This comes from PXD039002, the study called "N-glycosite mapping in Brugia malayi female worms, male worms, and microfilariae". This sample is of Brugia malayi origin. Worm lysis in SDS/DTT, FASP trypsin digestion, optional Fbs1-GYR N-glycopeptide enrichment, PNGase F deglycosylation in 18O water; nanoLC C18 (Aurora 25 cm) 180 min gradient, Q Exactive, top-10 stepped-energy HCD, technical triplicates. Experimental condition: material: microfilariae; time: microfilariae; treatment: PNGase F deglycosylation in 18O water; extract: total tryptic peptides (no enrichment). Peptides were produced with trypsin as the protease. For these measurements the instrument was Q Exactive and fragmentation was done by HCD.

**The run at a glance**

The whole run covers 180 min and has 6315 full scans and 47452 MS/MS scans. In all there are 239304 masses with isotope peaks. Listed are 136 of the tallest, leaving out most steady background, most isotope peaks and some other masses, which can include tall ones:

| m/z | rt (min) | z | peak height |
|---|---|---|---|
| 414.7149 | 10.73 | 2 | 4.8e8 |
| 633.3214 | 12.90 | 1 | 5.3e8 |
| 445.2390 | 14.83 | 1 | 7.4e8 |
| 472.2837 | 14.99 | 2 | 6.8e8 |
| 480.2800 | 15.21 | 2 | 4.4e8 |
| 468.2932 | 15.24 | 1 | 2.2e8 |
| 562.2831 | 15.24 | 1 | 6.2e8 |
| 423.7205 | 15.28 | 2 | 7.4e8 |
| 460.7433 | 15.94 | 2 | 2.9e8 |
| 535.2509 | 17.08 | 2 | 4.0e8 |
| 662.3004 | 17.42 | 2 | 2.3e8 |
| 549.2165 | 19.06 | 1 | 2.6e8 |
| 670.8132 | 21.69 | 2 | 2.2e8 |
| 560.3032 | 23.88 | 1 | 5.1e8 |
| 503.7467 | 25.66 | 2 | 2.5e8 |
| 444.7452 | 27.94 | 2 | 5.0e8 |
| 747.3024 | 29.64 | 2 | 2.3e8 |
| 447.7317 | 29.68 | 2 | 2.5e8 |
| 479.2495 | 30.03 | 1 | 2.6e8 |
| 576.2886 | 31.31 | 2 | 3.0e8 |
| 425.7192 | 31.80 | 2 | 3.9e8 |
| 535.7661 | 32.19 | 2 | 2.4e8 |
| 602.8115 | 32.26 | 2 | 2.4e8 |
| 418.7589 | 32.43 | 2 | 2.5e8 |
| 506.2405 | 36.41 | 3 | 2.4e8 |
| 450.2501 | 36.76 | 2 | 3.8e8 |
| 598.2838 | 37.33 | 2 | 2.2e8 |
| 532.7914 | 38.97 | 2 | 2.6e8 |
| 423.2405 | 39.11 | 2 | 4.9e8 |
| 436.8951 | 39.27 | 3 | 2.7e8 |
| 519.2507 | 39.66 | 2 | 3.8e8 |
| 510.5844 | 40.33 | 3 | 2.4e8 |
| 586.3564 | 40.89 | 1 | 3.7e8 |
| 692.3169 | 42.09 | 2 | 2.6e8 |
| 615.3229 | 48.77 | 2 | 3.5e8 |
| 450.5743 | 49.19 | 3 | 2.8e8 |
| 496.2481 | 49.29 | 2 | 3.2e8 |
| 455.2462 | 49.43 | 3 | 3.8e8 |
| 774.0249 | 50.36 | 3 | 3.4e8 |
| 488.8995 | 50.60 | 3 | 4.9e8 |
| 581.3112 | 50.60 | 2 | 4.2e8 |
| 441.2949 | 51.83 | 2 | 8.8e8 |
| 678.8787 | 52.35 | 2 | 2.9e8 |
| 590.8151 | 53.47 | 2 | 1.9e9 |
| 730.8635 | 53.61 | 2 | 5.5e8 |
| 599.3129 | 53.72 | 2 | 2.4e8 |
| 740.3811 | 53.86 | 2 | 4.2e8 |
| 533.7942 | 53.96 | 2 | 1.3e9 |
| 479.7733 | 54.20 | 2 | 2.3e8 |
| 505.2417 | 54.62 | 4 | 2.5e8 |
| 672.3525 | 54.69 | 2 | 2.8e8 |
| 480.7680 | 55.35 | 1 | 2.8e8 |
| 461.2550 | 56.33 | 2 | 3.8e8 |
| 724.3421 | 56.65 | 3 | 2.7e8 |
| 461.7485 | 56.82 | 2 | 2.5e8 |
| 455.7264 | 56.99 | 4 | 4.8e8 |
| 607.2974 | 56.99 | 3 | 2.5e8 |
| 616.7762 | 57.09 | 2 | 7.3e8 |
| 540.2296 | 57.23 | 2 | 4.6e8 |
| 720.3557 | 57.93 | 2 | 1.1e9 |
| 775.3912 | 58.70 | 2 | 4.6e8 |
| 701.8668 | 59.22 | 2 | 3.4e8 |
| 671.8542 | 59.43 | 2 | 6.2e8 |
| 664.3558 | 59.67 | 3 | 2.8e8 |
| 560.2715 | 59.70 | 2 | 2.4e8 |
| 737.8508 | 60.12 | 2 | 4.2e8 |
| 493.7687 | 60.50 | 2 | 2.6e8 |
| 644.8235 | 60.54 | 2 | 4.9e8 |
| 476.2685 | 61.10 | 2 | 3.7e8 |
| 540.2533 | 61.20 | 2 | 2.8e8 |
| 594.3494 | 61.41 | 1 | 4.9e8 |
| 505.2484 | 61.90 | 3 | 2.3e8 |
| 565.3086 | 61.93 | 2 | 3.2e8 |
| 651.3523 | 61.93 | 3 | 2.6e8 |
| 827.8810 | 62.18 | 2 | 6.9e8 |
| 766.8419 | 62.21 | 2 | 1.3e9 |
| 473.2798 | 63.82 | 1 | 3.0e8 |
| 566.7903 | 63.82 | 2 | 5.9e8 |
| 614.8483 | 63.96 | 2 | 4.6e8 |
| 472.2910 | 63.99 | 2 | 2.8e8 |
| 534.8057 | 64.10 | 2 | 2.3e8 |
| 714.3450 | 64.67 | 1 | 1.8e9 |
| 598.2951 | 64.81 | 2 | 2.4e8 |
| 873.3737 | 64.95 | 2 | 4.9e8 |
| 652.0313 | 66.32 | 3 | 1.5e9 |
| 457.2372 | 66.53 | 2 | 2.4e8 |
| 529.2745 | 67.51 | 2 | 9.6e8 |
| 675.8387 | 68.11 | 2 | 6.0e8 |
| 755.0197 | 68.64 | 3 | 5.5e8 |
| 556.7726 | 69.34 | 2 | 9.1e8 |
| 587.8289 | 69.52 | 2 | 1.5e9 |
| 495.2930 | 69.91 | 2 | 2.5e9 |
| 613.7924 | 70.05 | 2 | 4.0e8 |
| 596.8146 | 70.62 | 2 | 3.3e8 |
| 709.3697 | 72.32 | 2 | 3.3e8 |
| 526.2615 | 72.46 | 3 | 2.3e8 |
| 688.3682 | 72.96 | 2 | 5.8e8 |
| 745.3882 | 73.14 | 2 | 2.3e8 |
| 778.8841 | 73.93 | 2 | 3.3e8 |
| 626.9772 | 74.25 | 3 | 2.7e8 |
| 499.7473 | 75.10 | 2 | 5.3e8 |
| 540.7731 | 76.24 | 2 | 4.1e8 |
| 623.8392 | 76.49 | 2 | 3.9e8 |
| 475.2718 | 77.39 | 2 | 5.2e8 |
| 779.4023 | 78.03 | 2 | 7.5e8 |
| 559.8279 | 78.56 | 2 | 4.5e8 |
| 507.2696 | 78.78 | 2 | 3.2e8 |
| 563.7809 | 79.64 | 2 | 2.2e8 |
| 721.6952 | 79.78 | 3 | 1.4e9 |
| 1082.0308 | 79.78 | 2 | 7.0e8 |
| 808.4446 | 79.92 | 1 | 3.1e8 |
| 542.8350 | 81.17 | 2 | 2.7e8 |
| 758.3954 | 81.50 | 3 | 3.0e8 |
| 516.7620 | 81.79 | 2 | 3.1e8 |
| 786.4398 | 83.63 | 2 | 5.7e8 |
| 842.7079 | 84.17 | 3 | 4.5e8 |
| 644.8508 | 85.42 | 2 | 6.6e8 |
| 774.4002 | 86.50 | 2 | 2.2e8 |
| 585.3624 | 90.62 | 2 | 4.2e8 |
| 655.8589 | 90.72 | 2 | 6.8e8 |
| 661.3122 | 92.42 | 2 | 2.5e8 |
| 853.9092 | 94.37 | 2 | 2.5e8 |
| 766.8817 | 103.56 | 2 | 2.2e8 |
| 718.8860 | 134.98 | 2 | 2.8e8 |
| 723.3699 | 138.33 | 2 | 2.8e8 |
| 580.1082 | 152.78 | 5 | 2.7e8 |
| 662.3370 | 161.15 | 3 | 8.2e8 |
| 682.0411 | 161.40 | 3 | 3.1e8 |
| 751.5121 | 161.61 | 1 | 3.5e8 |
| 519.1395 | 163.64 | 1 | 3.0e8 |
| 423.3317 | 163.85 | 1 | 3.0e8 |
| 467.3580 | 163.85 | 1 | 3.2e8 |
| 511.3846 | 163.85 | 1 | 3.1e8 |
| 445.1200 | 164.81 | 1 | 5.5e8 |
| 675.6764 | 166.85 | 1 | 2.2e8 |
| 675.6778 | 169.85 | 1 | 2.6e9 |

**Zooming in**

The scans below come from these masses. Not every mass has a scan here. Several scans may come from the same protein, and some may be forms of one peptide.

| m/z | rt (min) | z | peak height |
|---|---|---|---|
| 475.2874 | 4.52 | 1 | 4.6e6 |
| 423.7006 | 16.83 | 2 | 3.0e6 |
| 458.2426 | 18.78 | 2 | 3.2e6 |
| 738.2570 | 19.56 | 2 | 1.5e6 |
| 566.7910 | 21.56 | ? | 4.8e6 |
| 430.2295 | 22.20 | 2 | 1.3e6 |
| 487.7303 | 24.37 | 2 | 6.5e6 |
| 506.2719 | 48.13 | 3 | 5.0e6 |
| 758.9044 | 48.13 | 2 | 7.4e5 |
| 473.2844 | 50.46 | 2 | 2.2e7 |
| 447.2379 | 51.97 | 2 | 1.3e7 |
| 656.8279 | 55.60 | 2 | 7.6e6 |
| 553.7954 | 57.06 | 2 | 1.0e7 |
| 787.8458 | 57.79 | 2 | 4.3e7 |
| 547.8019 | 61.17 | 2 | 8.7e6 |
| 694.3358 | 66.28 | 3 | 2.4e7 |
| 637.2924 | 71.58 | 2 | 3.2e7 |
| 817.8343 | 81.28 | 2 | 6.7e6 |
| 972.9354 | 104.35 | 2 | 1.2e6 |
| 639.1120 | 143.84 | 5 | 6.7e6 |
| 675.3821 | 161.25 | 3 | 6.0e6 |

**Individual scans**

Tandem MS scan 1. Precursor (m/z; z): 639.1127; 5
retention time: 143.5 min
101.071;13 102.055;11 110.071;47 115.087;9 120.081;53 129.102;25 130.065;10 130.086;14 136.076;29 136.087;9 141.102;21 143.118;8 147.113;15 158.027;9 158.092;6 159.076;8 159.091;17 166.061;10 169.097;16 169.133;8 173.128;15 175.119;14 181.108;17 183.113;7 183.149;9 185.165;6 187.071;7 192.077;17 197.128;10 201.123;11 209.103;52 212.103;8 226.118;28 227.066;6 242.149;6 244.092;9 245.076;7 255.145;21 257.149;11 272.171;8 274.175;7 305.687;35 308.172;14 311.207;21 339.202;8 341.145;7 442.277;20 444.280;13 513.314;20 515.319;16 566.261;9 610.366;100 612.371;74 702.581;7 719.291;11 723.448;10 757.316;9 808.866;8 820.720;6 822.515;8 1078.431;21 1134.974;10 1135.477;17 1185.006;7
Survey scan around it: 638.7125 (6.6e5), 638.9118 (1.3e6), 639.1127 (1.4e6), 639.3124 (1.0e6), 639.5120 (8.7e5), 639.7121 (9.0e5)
Explained peaks: none
Proposed peptides: unknown

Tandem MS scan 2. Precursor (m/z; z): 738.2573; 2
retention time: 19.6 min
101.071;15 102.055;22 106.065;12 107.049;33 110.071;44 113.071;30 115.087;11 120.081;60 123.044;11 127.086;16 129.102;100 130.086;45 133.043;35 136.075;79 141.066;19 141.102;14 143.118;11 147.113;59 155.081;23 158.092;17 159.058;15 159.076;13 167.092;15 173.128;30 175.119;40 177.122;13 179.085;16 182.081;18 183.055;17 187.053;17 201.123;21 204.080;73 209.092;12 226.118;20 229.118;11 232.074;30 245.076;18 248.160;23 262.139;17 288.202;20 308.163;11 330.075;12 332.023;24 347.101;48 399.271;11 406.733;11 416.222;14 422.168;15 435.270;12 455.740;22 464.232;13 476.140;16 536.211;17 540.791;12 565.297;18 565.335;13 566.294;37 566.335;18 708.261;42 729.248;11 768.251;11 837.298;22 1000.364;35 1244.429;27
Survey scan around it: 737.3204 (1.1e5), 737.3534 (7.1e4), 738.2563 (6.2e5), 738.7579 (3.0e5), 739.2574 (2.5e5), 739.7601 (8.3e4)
Explained peaks:
147.113 y1
262.139 y2
422.168 y3
536.211 y4
708.261 y6
837.298 y7
1000.364 y8
1244.429 y10
232.074 b2
347.101 b3
476.140 b4
768.251 b6
129.102 y1-18
130.086 y1-17
133.043 a1
204.080 a2
729.248 p-18^2
102.055 Imm-E
136.075 Imm-Y
Proposed peptides:
* C[Carbamidomethyl]ADEYEGDNC[Carbamidomethyl]DK [firm, 99%]
From: Bm1904 (Bm1904, A0A0K0J3M3)

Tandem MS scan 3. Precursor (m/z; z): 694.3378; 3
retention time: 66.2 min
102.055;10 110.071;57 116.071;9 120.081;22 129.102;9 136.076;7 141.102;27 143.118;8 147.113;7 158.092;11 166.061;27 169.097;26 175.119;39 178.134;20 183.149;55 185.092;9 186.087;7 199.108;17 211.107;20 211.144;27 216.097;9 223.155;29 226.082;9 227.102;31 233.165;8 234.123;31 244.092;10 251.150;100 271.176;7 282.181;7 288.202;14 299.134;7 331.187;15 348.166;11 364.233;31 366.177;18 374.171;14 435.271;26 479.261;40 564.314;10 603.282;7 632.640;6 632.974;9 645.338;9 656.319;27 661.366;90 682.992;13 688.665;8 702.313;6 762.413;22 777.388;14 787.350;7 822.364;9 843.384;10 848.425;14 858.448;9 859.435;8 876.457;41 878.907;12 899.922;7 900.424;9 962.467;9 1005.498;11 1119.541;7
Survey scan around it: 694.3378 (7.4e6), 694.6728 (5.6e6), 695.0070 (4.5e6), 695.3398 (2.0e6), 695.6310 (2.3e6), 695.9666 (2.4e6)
Explained peaks:
175.119 y1
288.202 y2
435.271 y3
564.314 y4
661.366 y5
331.187 y5^2
762.413 y6
876.457 y7
1005.498 y8
1119.541 y9
251.150 b2
364.233 b3
479.261 b4
777.388 b7
848.425 b8
962.467 b9
603.282 b11^2
158.092 y1-17
271.176 y2-17
858.448 y7-18
859.435 y7-17
645.338 b6-18
702.313 b13-17^2
223.155 a2
688.665 p-17^3
185.092 int. PS
186.087 int. NA
199.108 int. TP
216.097 int. NT
226.082 int. NE-18
227.102 int. PE
244.092 int. NE
299.134 int. PSN
366.177 int. HID
374.171 int. PEF
102.055 Imm-E
110.071 Imm-H
120.081 Imm-F
Proposed peptides:
* LHIDPSNANNENTPEFLR [firm, 99%]
From: Histone deacetylase (Bma-hda-1, A0A0H5S053)

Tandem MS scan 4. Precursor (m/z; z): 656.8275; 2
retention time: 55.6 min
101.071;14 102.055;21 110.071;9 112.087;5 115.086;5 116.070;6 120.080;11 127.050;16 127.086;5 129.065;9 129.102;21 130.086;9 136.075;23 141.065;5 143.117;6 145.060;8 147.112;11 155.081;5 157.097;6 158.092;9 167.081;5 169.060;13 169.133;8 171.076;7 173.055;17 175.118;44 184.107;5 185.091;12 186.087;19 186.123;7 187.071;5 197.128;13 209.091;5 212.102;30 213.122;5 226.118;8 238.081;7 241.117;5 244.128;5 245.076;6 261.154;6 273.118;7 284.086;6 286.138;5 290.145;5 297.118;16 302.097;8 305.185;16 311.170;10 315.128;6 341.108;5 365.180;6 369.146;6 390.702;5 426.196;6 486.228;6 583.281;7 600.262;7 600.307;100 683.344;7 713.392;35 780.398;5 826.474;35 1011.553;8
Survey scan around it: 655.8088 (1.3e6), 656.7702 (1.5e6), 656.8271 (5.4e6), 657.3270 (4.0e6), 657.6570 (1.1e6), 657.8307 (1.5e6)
Explained peaks:
175.118 y1
290.145 y2
600.307 y5
713.392 y6
826.474 y7
1011.553 y9
173.055 b2
302.097 b3
600.262 b6
158.092 y1-17
273.118 y2-17
486.228 y4-17
583.281 y5-17
284.086 b3-18
341.108 b4-18
145.060 a2
169.060 int. EG-18
184.107 int. PN-28
186.087 int. GQ
187.071 int. EG
212.102 int. PN
245.076 int. DE
297.118 int. EGQ-18
311.170 int. PNV
315.128 int. EGQ
426.196 int. PNVD
101.071 Imm-Q
102.055 Imm-E
112.087 Imm-R-17
Proposed peptides:
* GDEGQLLPNVDR [firm, 99%]
From: Bm4518 (bma-tmed-12, A0A0K0JF10)

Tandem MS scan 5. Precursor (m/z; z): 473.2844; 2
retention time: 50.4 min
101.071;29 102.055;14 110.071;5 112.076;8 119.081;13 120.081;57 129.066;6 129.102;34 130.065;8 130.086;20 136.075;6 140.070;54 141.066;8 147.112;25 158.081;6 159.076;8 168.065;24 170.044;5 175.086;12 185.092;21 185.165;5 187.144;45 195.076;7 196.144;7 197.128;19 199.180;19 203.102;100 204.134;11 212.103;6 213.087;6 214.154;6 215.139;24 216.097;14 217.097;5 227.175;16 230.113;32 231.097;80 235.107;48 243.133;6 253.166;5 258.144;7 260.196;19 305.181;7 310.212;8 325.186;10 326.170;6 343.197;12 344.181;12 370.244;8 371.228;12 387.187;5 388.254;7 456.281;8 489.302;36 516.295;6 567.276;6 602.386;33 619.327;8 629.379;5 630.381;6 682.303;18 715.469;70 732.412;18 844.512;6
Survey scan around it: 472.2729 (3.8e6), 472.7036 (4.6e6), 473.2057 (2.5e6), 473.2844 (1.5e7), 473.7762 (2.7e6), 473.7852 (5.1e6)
Explained peaks:
147.112 y1
260.196 y2
388.254 y3
489.302 y4
602.386 y5
715.469 y6
844.512 y7
231.097 b2
344.181 b3
129.102 y1-18
130.086 y1-17
370.244 y3-18
371.228 y3-17
213.087 b2-18
326.170 b3-18
203.102 a2
325.186 int. LTQ-18
343.197 int. LTQ
456.281 int. LLTQ
101.071 Imm-Q
102.055 Imm-E
Proposed peptides:
* TELLTQLK [firm, 99%]
From: eEF-1B gamma (bma-eef-1g, A0A1P6BXP9)

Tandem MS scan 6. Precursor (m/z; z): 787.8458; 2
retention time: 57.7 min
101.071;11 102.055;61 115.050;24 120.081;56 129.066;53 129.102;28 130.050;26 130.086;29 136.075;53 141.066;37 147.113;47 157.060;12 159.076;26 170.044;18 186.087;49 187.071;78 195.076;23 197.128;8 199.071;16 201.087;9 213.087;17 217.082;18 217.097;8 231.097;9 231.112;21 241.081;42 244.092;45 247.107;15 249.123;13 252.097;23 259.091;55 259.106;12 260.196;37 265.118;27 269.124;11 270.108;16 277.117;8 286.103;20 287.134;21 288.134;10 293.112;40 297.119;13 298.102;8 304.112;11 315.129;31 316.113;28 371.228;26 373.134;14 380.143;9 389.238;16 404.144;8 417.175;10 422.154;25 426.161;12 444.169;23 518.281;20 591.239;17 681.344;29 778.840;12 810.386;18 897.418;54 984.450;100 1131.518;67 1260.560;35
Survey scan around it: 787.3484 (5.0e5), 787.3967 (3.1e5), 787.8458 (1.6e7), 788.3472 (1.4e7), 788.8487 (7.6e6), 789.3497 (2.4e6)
Explained peaks:
147.113 y1
260.196 y2
389.238 y3
518.281 y4
681.344 y5
810.386 y6
897.418 y7
984.450 y8
1131.518 y9
1260.560 y10
129.066 b2
186.087 b3
315.129 b4
444.169 b5
591.239 b6
129.102 y1-18
130.086 y1-17
371.228 y3-18
297.119 b4-18
426.161 b5-18
101.071 a2
287.134 a4
778.840 p-18^2
115.050 int. GG
159.076 int. GE-28
187.071 int. GE
199.071 int. SE-18
217.082 int. SE
231.097 int. EE-28
241.081 int. EE-18
244.092 int. GGE
249.123 int. EF-28
259.091 int. EE
259.106 int. EF-18
265.118 int. EY-28
277.117 int. EF
286.103 int. SSE-18
293.112 int. EY
298.102 int. GEE-18
304.112 int. SSE
316.113 int. GEE
373.134 int. GGEE
380.143 int. SEY
404.144 int. EYE-18
422.154 int. EYE
102.055 Imm-E
120.081 Imm-F
136.075 Imm-Y
Proposed peptides:
* AGGEEFSSEYEEIK [firm, 99%]
From: Bm1904 (Bm1904, A0A0K0J3M3)

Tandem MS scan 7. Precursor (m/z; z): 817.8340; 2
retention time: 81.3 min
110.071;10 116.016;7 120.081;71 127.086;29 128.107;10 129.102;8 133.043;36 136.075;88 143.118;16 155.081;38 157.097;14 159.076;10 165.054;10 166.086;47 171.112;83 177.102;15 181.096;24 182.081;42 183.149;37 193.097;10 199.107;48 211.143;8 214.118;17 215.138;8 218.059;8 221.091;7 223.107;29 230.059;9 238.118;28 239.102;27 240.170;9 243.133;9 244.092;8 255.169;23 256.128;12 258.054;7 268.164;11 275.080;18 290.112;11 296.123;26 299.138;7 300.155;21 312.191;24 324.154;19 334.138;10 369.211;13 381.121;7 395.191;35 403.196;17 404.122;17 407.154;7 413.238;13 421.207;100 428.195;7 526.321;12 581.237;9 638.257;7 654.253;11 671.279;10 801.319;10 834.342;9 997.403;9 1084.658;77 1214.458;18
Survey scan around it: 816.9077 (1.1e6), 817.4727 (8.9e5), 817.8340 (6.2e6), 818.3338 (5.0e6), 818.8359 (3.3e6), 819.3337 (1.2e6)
Explained peaks:
166.086 y1
223.107 y2
324.154 y3
421.207 y4
581.237 y5
638.257 y6
801.319 y7
155.081 b2
268.164 b3
428.195 b4
671.279 b6
834.342 b7
997.403 b8
1214.458 b10
403.196 y4-18
654.253 b6-17
127.086 a2
240.170 a3
238.118 int. PTG-18
256.128 int. PTG
381.121 int. YGC[Carbamidomethyl]
404.122 int. C[Carbamidomethyl]NE
407.154 int. NEY
120.081 Imm-F
133.043 Imm-C(cam)
136.075 Imm-Y
Proposed peptides:
* GPIC[Carbamidomethyl]NEYYGC[Carbamidomethyl]PTGF [firm, 99%]
From: Bm1904 (Bm1904, A0A0K0J3M3)

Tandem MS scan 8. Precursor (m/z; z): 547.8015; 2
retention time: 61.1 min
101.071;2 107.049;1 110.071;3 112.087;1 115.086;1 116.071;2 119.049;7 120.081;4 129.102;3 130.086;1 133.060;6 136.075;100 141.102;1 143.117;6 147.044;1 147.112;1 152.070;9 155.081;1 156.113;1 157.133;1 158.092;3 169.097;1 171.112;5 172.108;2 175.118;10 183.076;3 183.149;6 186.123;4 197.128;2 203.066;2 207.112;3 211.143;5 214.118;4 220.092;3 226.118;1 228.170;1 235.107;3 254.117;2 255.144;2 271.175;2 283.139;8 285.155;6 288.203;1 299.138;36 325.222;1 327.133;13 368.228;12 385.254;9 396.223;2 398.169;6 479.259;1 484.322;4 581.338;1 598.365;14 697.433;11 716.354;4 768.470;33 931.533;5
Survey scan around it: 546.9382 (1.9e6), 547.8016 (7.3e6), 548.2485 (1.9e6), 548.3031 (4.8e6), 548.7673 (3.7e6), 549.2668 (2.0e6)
Explained peaks:
175.118 y1
288.203 y2
385.254 y3
484.322 y4
598.365 y5
697.433 y6
768.470 y7
931.533 y8
327.133 b2
398.169 b3
158.092 y1-17
271.175 y2-17
368.228 y3-17
581.338 y5-17
299.138 a2
143.117 int. AV-28
171.112 int. AV
183.149 int. PL-28
186.123 int. VN-28
197.128 int. VP
207.112 int. YA-28
211.143 int. PL
214.118 int. VN
235.107 int. YA
285.155 int. AVN
112.087 Imm-R-17
136.075 Imm-Y
Proposed peptides:
* YYAVNVPLR [firm, 99%]
From: Histone deacetylase (Bma-hda-1, A0A0H5S053)

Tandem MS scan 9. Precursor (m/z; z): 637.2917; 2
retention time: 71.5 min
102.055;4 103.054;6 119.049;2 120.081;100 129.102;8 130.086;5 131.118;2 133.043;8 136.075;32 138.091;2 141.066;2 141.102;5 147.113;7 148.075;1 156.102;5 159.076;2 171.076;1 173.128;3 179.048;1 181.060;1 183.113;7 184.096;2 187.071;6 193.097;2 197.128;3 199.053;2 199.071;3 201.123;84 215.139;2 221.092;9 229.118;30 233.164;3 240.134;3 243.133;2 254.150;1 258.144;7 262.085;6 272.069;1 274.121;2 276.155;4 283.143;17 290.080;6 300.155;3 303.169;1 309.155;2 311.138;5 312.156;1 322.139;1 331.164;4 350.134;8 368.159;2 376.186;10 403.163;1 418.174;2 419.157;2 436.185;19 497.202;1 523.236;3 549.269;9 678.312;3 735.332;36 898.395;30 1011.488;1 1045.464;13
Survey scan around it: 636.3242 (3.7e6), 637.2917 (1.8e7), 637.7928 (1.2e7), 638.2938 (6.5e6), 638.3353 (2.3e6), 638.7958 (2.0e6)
Explained peaks:
147.113 y1
276.155 y2
436.185 y3
549.269 y4
678.312 y5
735.332 y6
898.395 y7
1045.464 y8
523.236 y8^2
229.118 b2
376.186 b3
129.102 y1-18
130.086 y1-17
258.144 y2-18
418.174 y3-18
419.157 y3-17
201.123 a2
159.076 int. GE-28
187.071 int. GE
193.097 int. YG-28
215.139 int. EI-28
221.092 int. YG
243.133 int. EI
262.085 int. C[Carbamidomethyl]E-28
272.069 int. C[Carbamidomethyl]E-18
274.121 int. IC[Carbamidomethyl]
283.143 int. FY-28
290.080 int. C[Carbamidomethyl]E
300.155 int. GEI
311.138 int. FY
350.134 int. YGE
368.159 int. FYG
403.163 int. EIC[Carbamidomethyl]
497.202 int. FYGE
102.055 Imm-E
120.081 Imm-F
133.043 Imm-C(cam)
136.075 Imm-Y
Proposed peptides:
* DLFYGEIC[Carbamidomethyl]EK [firm, 99%]
From: Bm1904 (Bm1904, A0A0K0J3M3)

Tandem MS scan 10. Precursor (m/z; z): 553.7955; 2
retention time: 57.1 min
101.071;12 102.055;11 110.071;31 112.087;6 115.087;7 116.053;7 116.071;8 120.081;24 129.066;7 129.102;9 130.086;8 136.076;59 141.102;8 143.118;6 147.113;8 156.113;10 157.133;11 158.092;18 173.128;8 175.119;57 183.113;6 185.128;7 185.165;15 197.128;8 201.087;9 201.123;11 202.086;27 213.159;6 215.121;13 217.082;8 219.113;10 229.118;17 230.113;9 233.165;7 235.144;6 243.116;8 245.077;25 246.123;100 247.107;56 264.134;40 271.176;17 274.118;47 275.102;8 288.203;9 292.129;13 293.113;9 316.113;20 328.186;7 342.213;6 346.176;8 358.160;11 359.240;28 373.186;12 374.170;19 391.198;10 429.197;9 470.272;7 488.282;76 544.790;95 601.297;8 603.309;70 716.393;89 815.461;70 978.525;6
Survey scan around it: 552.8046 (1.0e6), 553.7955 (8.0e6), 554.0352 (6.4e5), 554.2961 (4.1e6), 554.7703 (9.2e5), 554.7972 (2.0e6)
Explained peaks:
175.119 y1
288.203 y2
359.240 y3
488.282 y4
603.309 y5
716.393 y6
815.461 y7
978.525 y8
292.129 b2
391.198 b3
158.092 y1-17
271.176 y2-17
342.213 y3-17
470.272 y4-18
274.118 b2-18
275.102 b2-17
373.186 b3-18
374.170 b3-17
601.297 b5-18
101.071 a1
264.134 a2
544.790 p-18^2
157.133 int. AI-28
185.128 int. AI
185.165 int. VL-28
201.087 int. EA
201.123 int. LD-28
213.159 int. VL
217.082 int. DE-28
229.118 int. LD
245.077 int. DE
316.113 int. DEA
328.186 int. VLD
358.160 int. LDE
429.197 int. LDEA
102.055 Imm-E
112.087 Imm-R-17
136.076 Imm-Y
Proposed peptides:
* QYVLDEAIR [firm, 99%]
From: eEF-1B gamma (bma-eef-1g, A0A1P6BXP9)

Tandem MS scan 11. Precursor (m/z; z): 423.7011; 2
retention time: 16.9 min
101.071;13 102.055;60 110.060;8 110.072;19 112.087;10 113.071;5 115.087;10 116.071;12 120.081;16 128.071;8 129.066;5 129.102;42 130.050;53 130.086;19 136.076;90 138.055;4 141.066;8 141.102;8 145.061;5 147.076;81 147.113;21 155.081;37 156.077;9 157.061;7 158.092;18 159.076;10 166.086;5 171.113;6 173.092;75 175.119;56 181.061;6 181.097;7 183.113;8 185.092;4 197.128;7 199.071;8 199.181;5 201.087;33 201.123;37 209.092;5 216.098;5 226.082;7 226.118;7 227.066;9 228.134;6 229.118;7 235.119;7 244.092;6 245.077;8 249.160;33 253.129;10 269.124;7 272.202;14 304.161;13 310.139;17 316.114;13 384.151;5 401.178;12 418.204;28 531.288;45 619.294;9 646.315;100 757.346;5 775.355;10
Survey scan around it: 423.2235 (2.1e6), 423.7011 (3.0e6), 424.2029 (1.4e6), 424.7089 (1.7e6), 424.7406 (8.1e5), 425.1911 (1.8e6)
Explained peaks:
175.119 y1
304.161 y2
418.204 y3
531.288 y4
646.315 y5
775.355 y6
201.087 b2
316.114 b3
158.092 y1-17
401.178 y3-17
757.346 y6-18
173.092 a2
102.055 Imm-E
112.087 Imm-R-17
Proposed peptides:
* AEDLNER [firm, 99%]
From: Bm4518 (bma-tmed-12, A0A0K0JF10)

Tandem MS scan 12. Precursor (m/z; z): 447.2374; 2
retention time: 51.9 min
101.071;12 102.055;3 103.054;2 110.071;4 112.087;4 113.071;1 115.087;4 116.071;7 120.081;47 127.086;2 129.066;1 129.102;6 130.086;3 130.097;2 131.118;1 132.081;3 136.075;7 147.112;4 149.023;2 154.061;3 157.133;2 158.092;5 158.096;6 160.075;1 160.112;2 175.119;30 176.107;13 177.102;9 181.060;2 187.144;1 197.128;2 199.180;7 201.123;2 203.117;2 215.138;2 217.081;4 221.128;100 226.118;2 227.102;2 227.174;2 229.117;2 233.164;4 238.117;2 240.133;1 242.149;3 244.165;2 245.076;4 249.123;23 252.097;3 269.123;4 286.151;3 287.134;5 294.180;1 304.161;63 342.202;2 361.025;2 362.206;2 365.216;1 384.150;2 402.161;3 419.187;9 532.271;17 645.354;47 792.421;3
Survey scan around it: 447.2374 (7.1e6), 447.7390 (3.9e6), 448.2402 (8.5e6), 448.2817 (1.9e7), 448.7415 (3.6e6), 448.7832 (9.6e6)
Explained peaks:
175.119 y1
304.161 y2
419.187 y3
532.271 y4
645.354 y5
792.421 y6
249.123 b2
362.206 b3
158.092 y1-17
286.151 y2-18
287.134 y2-17
402.161 y3-17
221.128 a2
199.180 int. LI-28
201.123 int. ID-28
217.081 int. DE-28
227.174 int. LI
229.117 int. ID
245.076 int. DE
342.202 int. LID
102.055 Imm-E
112.087 Imm-R-17
120.081 Imm-F
Proposed peptides:
* TFLIDER [good, 90%]
From: eEF-1B gamma (bma-eef-1g, A0A1P6BXP9)

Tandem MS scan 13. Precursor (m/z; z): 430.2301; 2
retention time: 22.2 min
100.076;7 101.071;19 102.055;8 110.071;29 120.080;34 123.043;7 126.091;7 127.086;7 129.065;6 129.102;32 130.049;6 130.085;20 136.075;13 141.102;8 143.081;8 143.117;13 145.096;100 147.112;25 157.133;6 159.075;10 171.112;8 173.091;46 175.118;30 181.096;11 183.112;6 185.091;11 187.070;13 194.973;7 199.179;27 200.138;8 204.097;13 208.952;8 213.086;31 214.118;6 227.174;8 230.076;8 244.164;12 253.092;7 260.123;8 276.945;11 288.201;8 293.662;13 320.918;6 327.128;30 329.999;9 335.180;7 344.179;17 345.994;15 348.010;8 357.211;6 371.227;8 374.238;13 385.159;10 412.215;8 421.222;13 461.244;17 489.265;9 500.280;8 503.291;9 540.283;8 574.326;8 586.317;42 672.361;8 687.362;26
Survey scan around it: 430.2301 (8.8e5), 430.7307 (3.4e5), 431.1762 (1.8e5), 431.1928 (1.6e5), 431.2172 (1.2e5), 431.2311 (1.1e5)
Explained peaks:
147.112 y1
374.238 y3
489.265 y4
586.317 y5
293.662 y5^2
687.362 y6
173.091 b2
129.102 y1-18
130.085 y1-17
357.211 y3-17
335.180 y6-18^2
145.096 a2
421.222 p-18^2
327.128 int. PDN
Proposed peptides:
* TATPDNLK [firm, 98%]
From: Histone deacetylase (Bma-hda-1, A0A0H5S053)

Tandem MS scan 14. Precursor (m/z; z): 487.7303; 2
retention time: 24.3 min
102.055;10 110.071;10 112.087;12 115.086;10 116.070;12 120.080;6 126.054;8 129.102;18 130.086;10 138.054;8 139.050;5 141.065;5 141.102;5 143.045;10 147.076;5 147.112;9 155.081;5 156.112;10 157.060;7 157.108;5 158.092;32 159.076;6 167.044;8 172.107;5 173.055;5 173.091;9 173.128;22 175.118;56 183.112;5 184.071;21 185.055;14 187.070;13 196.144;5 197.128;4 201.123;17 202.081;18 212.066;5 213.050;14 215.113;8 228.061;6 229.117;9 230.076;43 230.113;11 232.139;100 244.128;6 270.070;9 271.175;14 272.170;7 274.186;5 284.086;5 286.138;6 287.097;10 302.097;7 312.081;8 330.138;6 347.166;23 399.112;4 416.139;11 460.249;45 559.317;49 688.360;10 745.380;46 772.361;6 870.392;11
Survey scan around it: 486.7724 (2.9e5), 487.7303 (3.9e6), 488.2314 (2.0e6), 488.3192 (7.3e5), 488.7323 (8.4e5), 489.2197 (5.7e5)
Explained peaks:
175.118 y1
232.139 y2
347.166 y3
460.249 y4
559.317 y5
688.360 y6
745.380 y7
230.076 b2
287.097 b3
416.139 b4
157.108 y1-18
158.092 y1-17
215.113 y2-17
330.138 y3-17
212.066 b2-18
213.050 b2-17
270.070 b3-17
399.112 b4-17
202.081 a2
159.076 int. GE-28
173.055 int. DG
187.070 int. GE
201.123 int. EV-28
229.117 int. EV
284.086 int. DGE-18
286.138 int. GEV
302.097 int. DGE
102.055 Imm-E
112.087 Imm-R-17
Proposed peptides:
* NDGEVIDGR [firm, 99%]
From: Bm1904 (Bm1904, A0A0K0J3M3)

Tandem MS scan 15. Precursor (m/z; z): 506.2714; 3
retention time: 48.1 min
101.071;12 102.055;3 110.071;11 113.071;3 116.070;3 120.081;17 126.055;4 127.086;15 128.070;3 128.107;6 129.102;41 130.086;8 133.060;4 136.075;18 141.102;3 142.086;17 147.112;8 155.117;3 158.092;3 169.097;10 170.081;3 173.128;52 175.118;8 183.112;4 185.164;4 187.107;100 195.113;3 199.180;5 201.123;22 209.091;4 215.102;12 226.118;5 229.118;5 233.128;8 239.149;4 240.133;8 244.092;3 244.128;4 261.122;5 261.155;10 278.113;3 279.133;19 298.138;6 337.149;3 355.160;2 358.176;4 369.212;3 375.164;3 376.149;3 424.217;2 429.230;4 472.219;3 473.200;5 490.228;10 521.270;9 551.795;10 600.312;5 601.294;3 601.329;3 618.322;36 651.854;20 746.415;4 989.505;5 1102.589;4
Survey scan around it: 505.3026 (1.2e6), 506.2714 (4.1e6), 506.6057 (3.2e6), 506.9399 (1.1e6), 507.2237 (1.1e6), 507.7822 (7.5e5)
Explained peaks:
147.112 y1
261.155 y2
424.217 y3
521.270 y4
618.322 y5
746.415 y6
989.505 y8
1102.589 y9
551.795 y9^2
601.329 y10^2
651.854 y11^2
215.102 b2
129.102 y1-18
130.086 y1-17
244.128 y2-17
601.294 y5-17
429.230 y7-17^2
298.138 b3-18
187.107 a2
173.128 int. VT-28
183.112 int. VT-18
195.113 int. PP
201.123 int. VT
229.118 int. LD
233.128 int. PY-28
244.092 int. DQ
261.122 int. PY
278.113 int. YN
358.176 int. PPY
375.164 int. PYN
472.219 int. PPYN
101.071 Imm-Q
136.075 Imm-Y
Proposed peptides:
* DVTVLDQKPPYNK [firm, 99%]
From: eEF-1B gamma (bma-eef-1g, A0A1P6BXP9)

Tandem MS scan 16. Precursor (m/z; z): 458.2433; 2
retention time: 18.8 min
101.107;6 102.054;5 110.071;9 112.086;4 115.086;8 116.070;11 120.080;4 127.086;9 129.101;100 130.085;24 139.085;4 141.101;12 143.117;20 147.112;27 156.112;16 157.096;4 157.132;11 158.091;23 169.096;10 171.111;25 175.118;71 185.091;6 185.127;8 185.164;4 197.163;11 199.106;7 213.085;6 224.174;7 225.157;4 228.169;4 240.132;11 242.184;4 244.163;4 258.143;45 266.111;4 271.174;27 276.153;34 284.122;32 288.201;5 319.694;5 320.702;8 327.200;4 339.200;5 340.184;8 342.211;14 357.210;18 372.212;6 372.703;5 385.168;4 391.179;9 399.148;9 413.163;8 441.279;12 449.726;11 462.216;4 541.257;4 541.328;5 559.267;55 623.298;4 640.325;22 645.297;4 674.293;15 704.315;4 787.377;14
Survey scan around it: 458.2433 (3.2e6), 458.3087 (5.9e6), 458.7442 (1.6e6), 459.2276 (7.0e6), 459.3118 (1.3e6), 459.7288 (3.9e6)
Explained peaks:
147.112 y1
276.153 y2
391.179 y3
462.216 y4
559.267 y5
674.293 y6
787.377 y7
242.184 b2
357.210 b3
640.325 b6
129.101 y1-18
130.085 y1-17
258.143 y2-18
541.257 y5-18
224.174 b2-18
225.157 b2-17
339.200 b3-18
340.184 b3-17
623.298 b6-17
101.107 a1
449.726 p-17^2
284.122 int. DPA
399.148 int. DPAD
413.163 int. PADE
102.054 Imm-E
Proposed peptides:
* KLDPADEK [firm, 99%]
From: eEF-1B gamma (bma-eef-1g, A0A1P6BXP9)

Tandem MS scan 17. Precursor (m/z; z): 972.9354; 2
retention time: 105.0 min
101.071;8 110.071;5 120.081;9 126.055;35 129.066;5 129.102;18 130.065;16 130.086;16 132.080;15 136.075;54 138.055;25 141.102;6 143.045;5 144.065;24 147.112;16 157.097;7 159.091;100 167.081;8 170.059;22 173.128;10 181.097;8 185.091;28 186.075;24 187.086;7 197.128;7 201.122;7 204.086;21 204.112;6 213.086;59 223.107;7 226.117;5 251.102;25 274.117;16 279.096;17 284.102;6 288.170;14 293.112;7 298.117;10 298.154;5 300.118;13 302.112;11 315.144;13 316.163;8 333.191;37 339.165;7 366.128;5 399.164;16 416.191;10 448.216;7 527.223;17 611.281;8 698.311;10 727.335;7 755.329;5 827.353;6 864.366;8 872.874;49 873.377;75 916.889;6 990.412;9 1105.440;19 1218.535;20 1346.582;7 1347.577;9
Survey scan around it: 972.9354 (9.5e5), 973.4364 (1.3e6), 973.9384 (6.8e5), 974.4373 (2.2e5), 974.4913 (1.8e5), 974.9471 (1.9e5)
Explained peaks:
147.112 y1
333.191 y2
448.216 y3
611.281 y4
698.311 y5
827.353 y6
990.412 y7
1105.440 y8
1218.535 y9
1346.582 y10
872.874 y13^2
201.122 b2
727.335 b6
129.102 y1-18
130.086 y1-17
316.163 y2-17
864.366 y13-17^2
173.128 a2
300.118 int. SPD
366.128 int. SYD
399.164 int. PDW
527.223 int. PDWQ
755.329 int. PDWQID
101.071 Imm-Q
136.075 Imm-Y
159.091 Imm-W
873.377 y13^2 13C
1347.577 y10 13C
Proposed peptides:
* LSPDWQIDYESYDWK [firm, 99%]
From: eEF-1B gamma (bma-eef-1g, A0A1P6BXP9)

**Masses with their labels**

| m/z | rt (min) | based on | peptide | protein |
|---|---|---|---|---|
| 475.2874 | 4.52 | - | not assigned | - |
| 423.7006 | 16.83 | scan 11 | AEDLNER | bma-tmed-12 |
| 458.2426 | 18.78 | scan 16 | KLDPADEK | bma-eef-1g |
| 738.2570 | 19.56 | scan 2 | C[Carbamidomethyl]ADEYEGDNC[Carbamidomethyl]DK | Bm1904 (A0A0K0J3M3) |
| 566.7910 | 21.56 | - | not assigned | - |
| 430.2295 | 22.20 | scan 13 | TATPDNLK | Bma-hda-1 |
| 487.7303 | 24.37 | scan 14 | NDGEVIDGR | Bm1904 (A0A0K0J3M3) |
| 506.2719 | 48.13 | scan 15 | DVTVLDQKPPYNK | bma-eef-1g |
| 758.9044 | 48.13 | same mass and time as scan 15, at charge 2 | DVTVLDQKPPYNK | bma-eef-1g |
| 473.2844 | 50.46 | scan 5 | TELLTQLK | bma-eef-1g |
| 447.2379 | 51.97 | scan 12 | TFLIDER | bma-eef-1g |
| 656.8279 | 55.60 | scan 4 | GDEGQLLPNVDR | bma-tmed-12 |
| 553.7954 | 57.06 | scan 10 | QYVLDEAIR | bma-eef-1g |
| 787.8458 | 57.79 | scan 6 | AGGEEFSSEYEEIK | Bm1904 (A0A0K0J3M3) |
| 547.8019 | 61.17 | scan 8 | YYAVNVPLR | Bma-hda-1 |
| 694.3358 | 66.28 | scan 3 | LHIDPSNANNENTPEFLR | Bma-hda-1 |
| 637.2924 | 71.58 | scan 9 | DLFYGEIC[Carbamidomethyl]EK | Bm1904 (A0A0K0J3M3) |
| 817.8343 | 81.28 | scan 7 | GPIC[Carbamidomethyl]NEYYGC[Carbamidomethyl]PTGF | Bm1904 (A0A0K0J3M3) |
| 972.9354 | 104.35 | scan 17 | LSPDWQIDYESYDWK | bma-eef-1g |
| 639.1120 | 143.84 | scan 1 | not assigned | - |
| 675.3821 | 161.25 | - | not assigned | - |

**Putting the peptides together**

- Scans 2, 6, 7, 9 and 14: 5 peptides of Bm1904 (Bm1904, A0A0K0J3M3). These scans cover residues 70-83, 106-119, 183-194, 200-208 and 213-222 of its 254 residues.
- Scans 3, 8 and 13: 3 peptides of Histone deacetylase (Bma-hda-1, A0A0H5S053). These scans cover residues 78-85, 221-229 and 343-360 of its 479 residues.
- Scans 4 and 11: 2 peptides of Bm4518 (bma-tmed-12, A0A0K0JF10). These scans cover residues 112-123 and 166-172 of its 206 residues.
- Scans 5, 10, 12, 15, 16 and 17: 6 peptides of eEF-1B gamma (bma-eef-1g, A0A1P6BXP9). These scans cover residues 27-39, 116-123, 133-139, 156-164 and 374-396 of its 423 residues.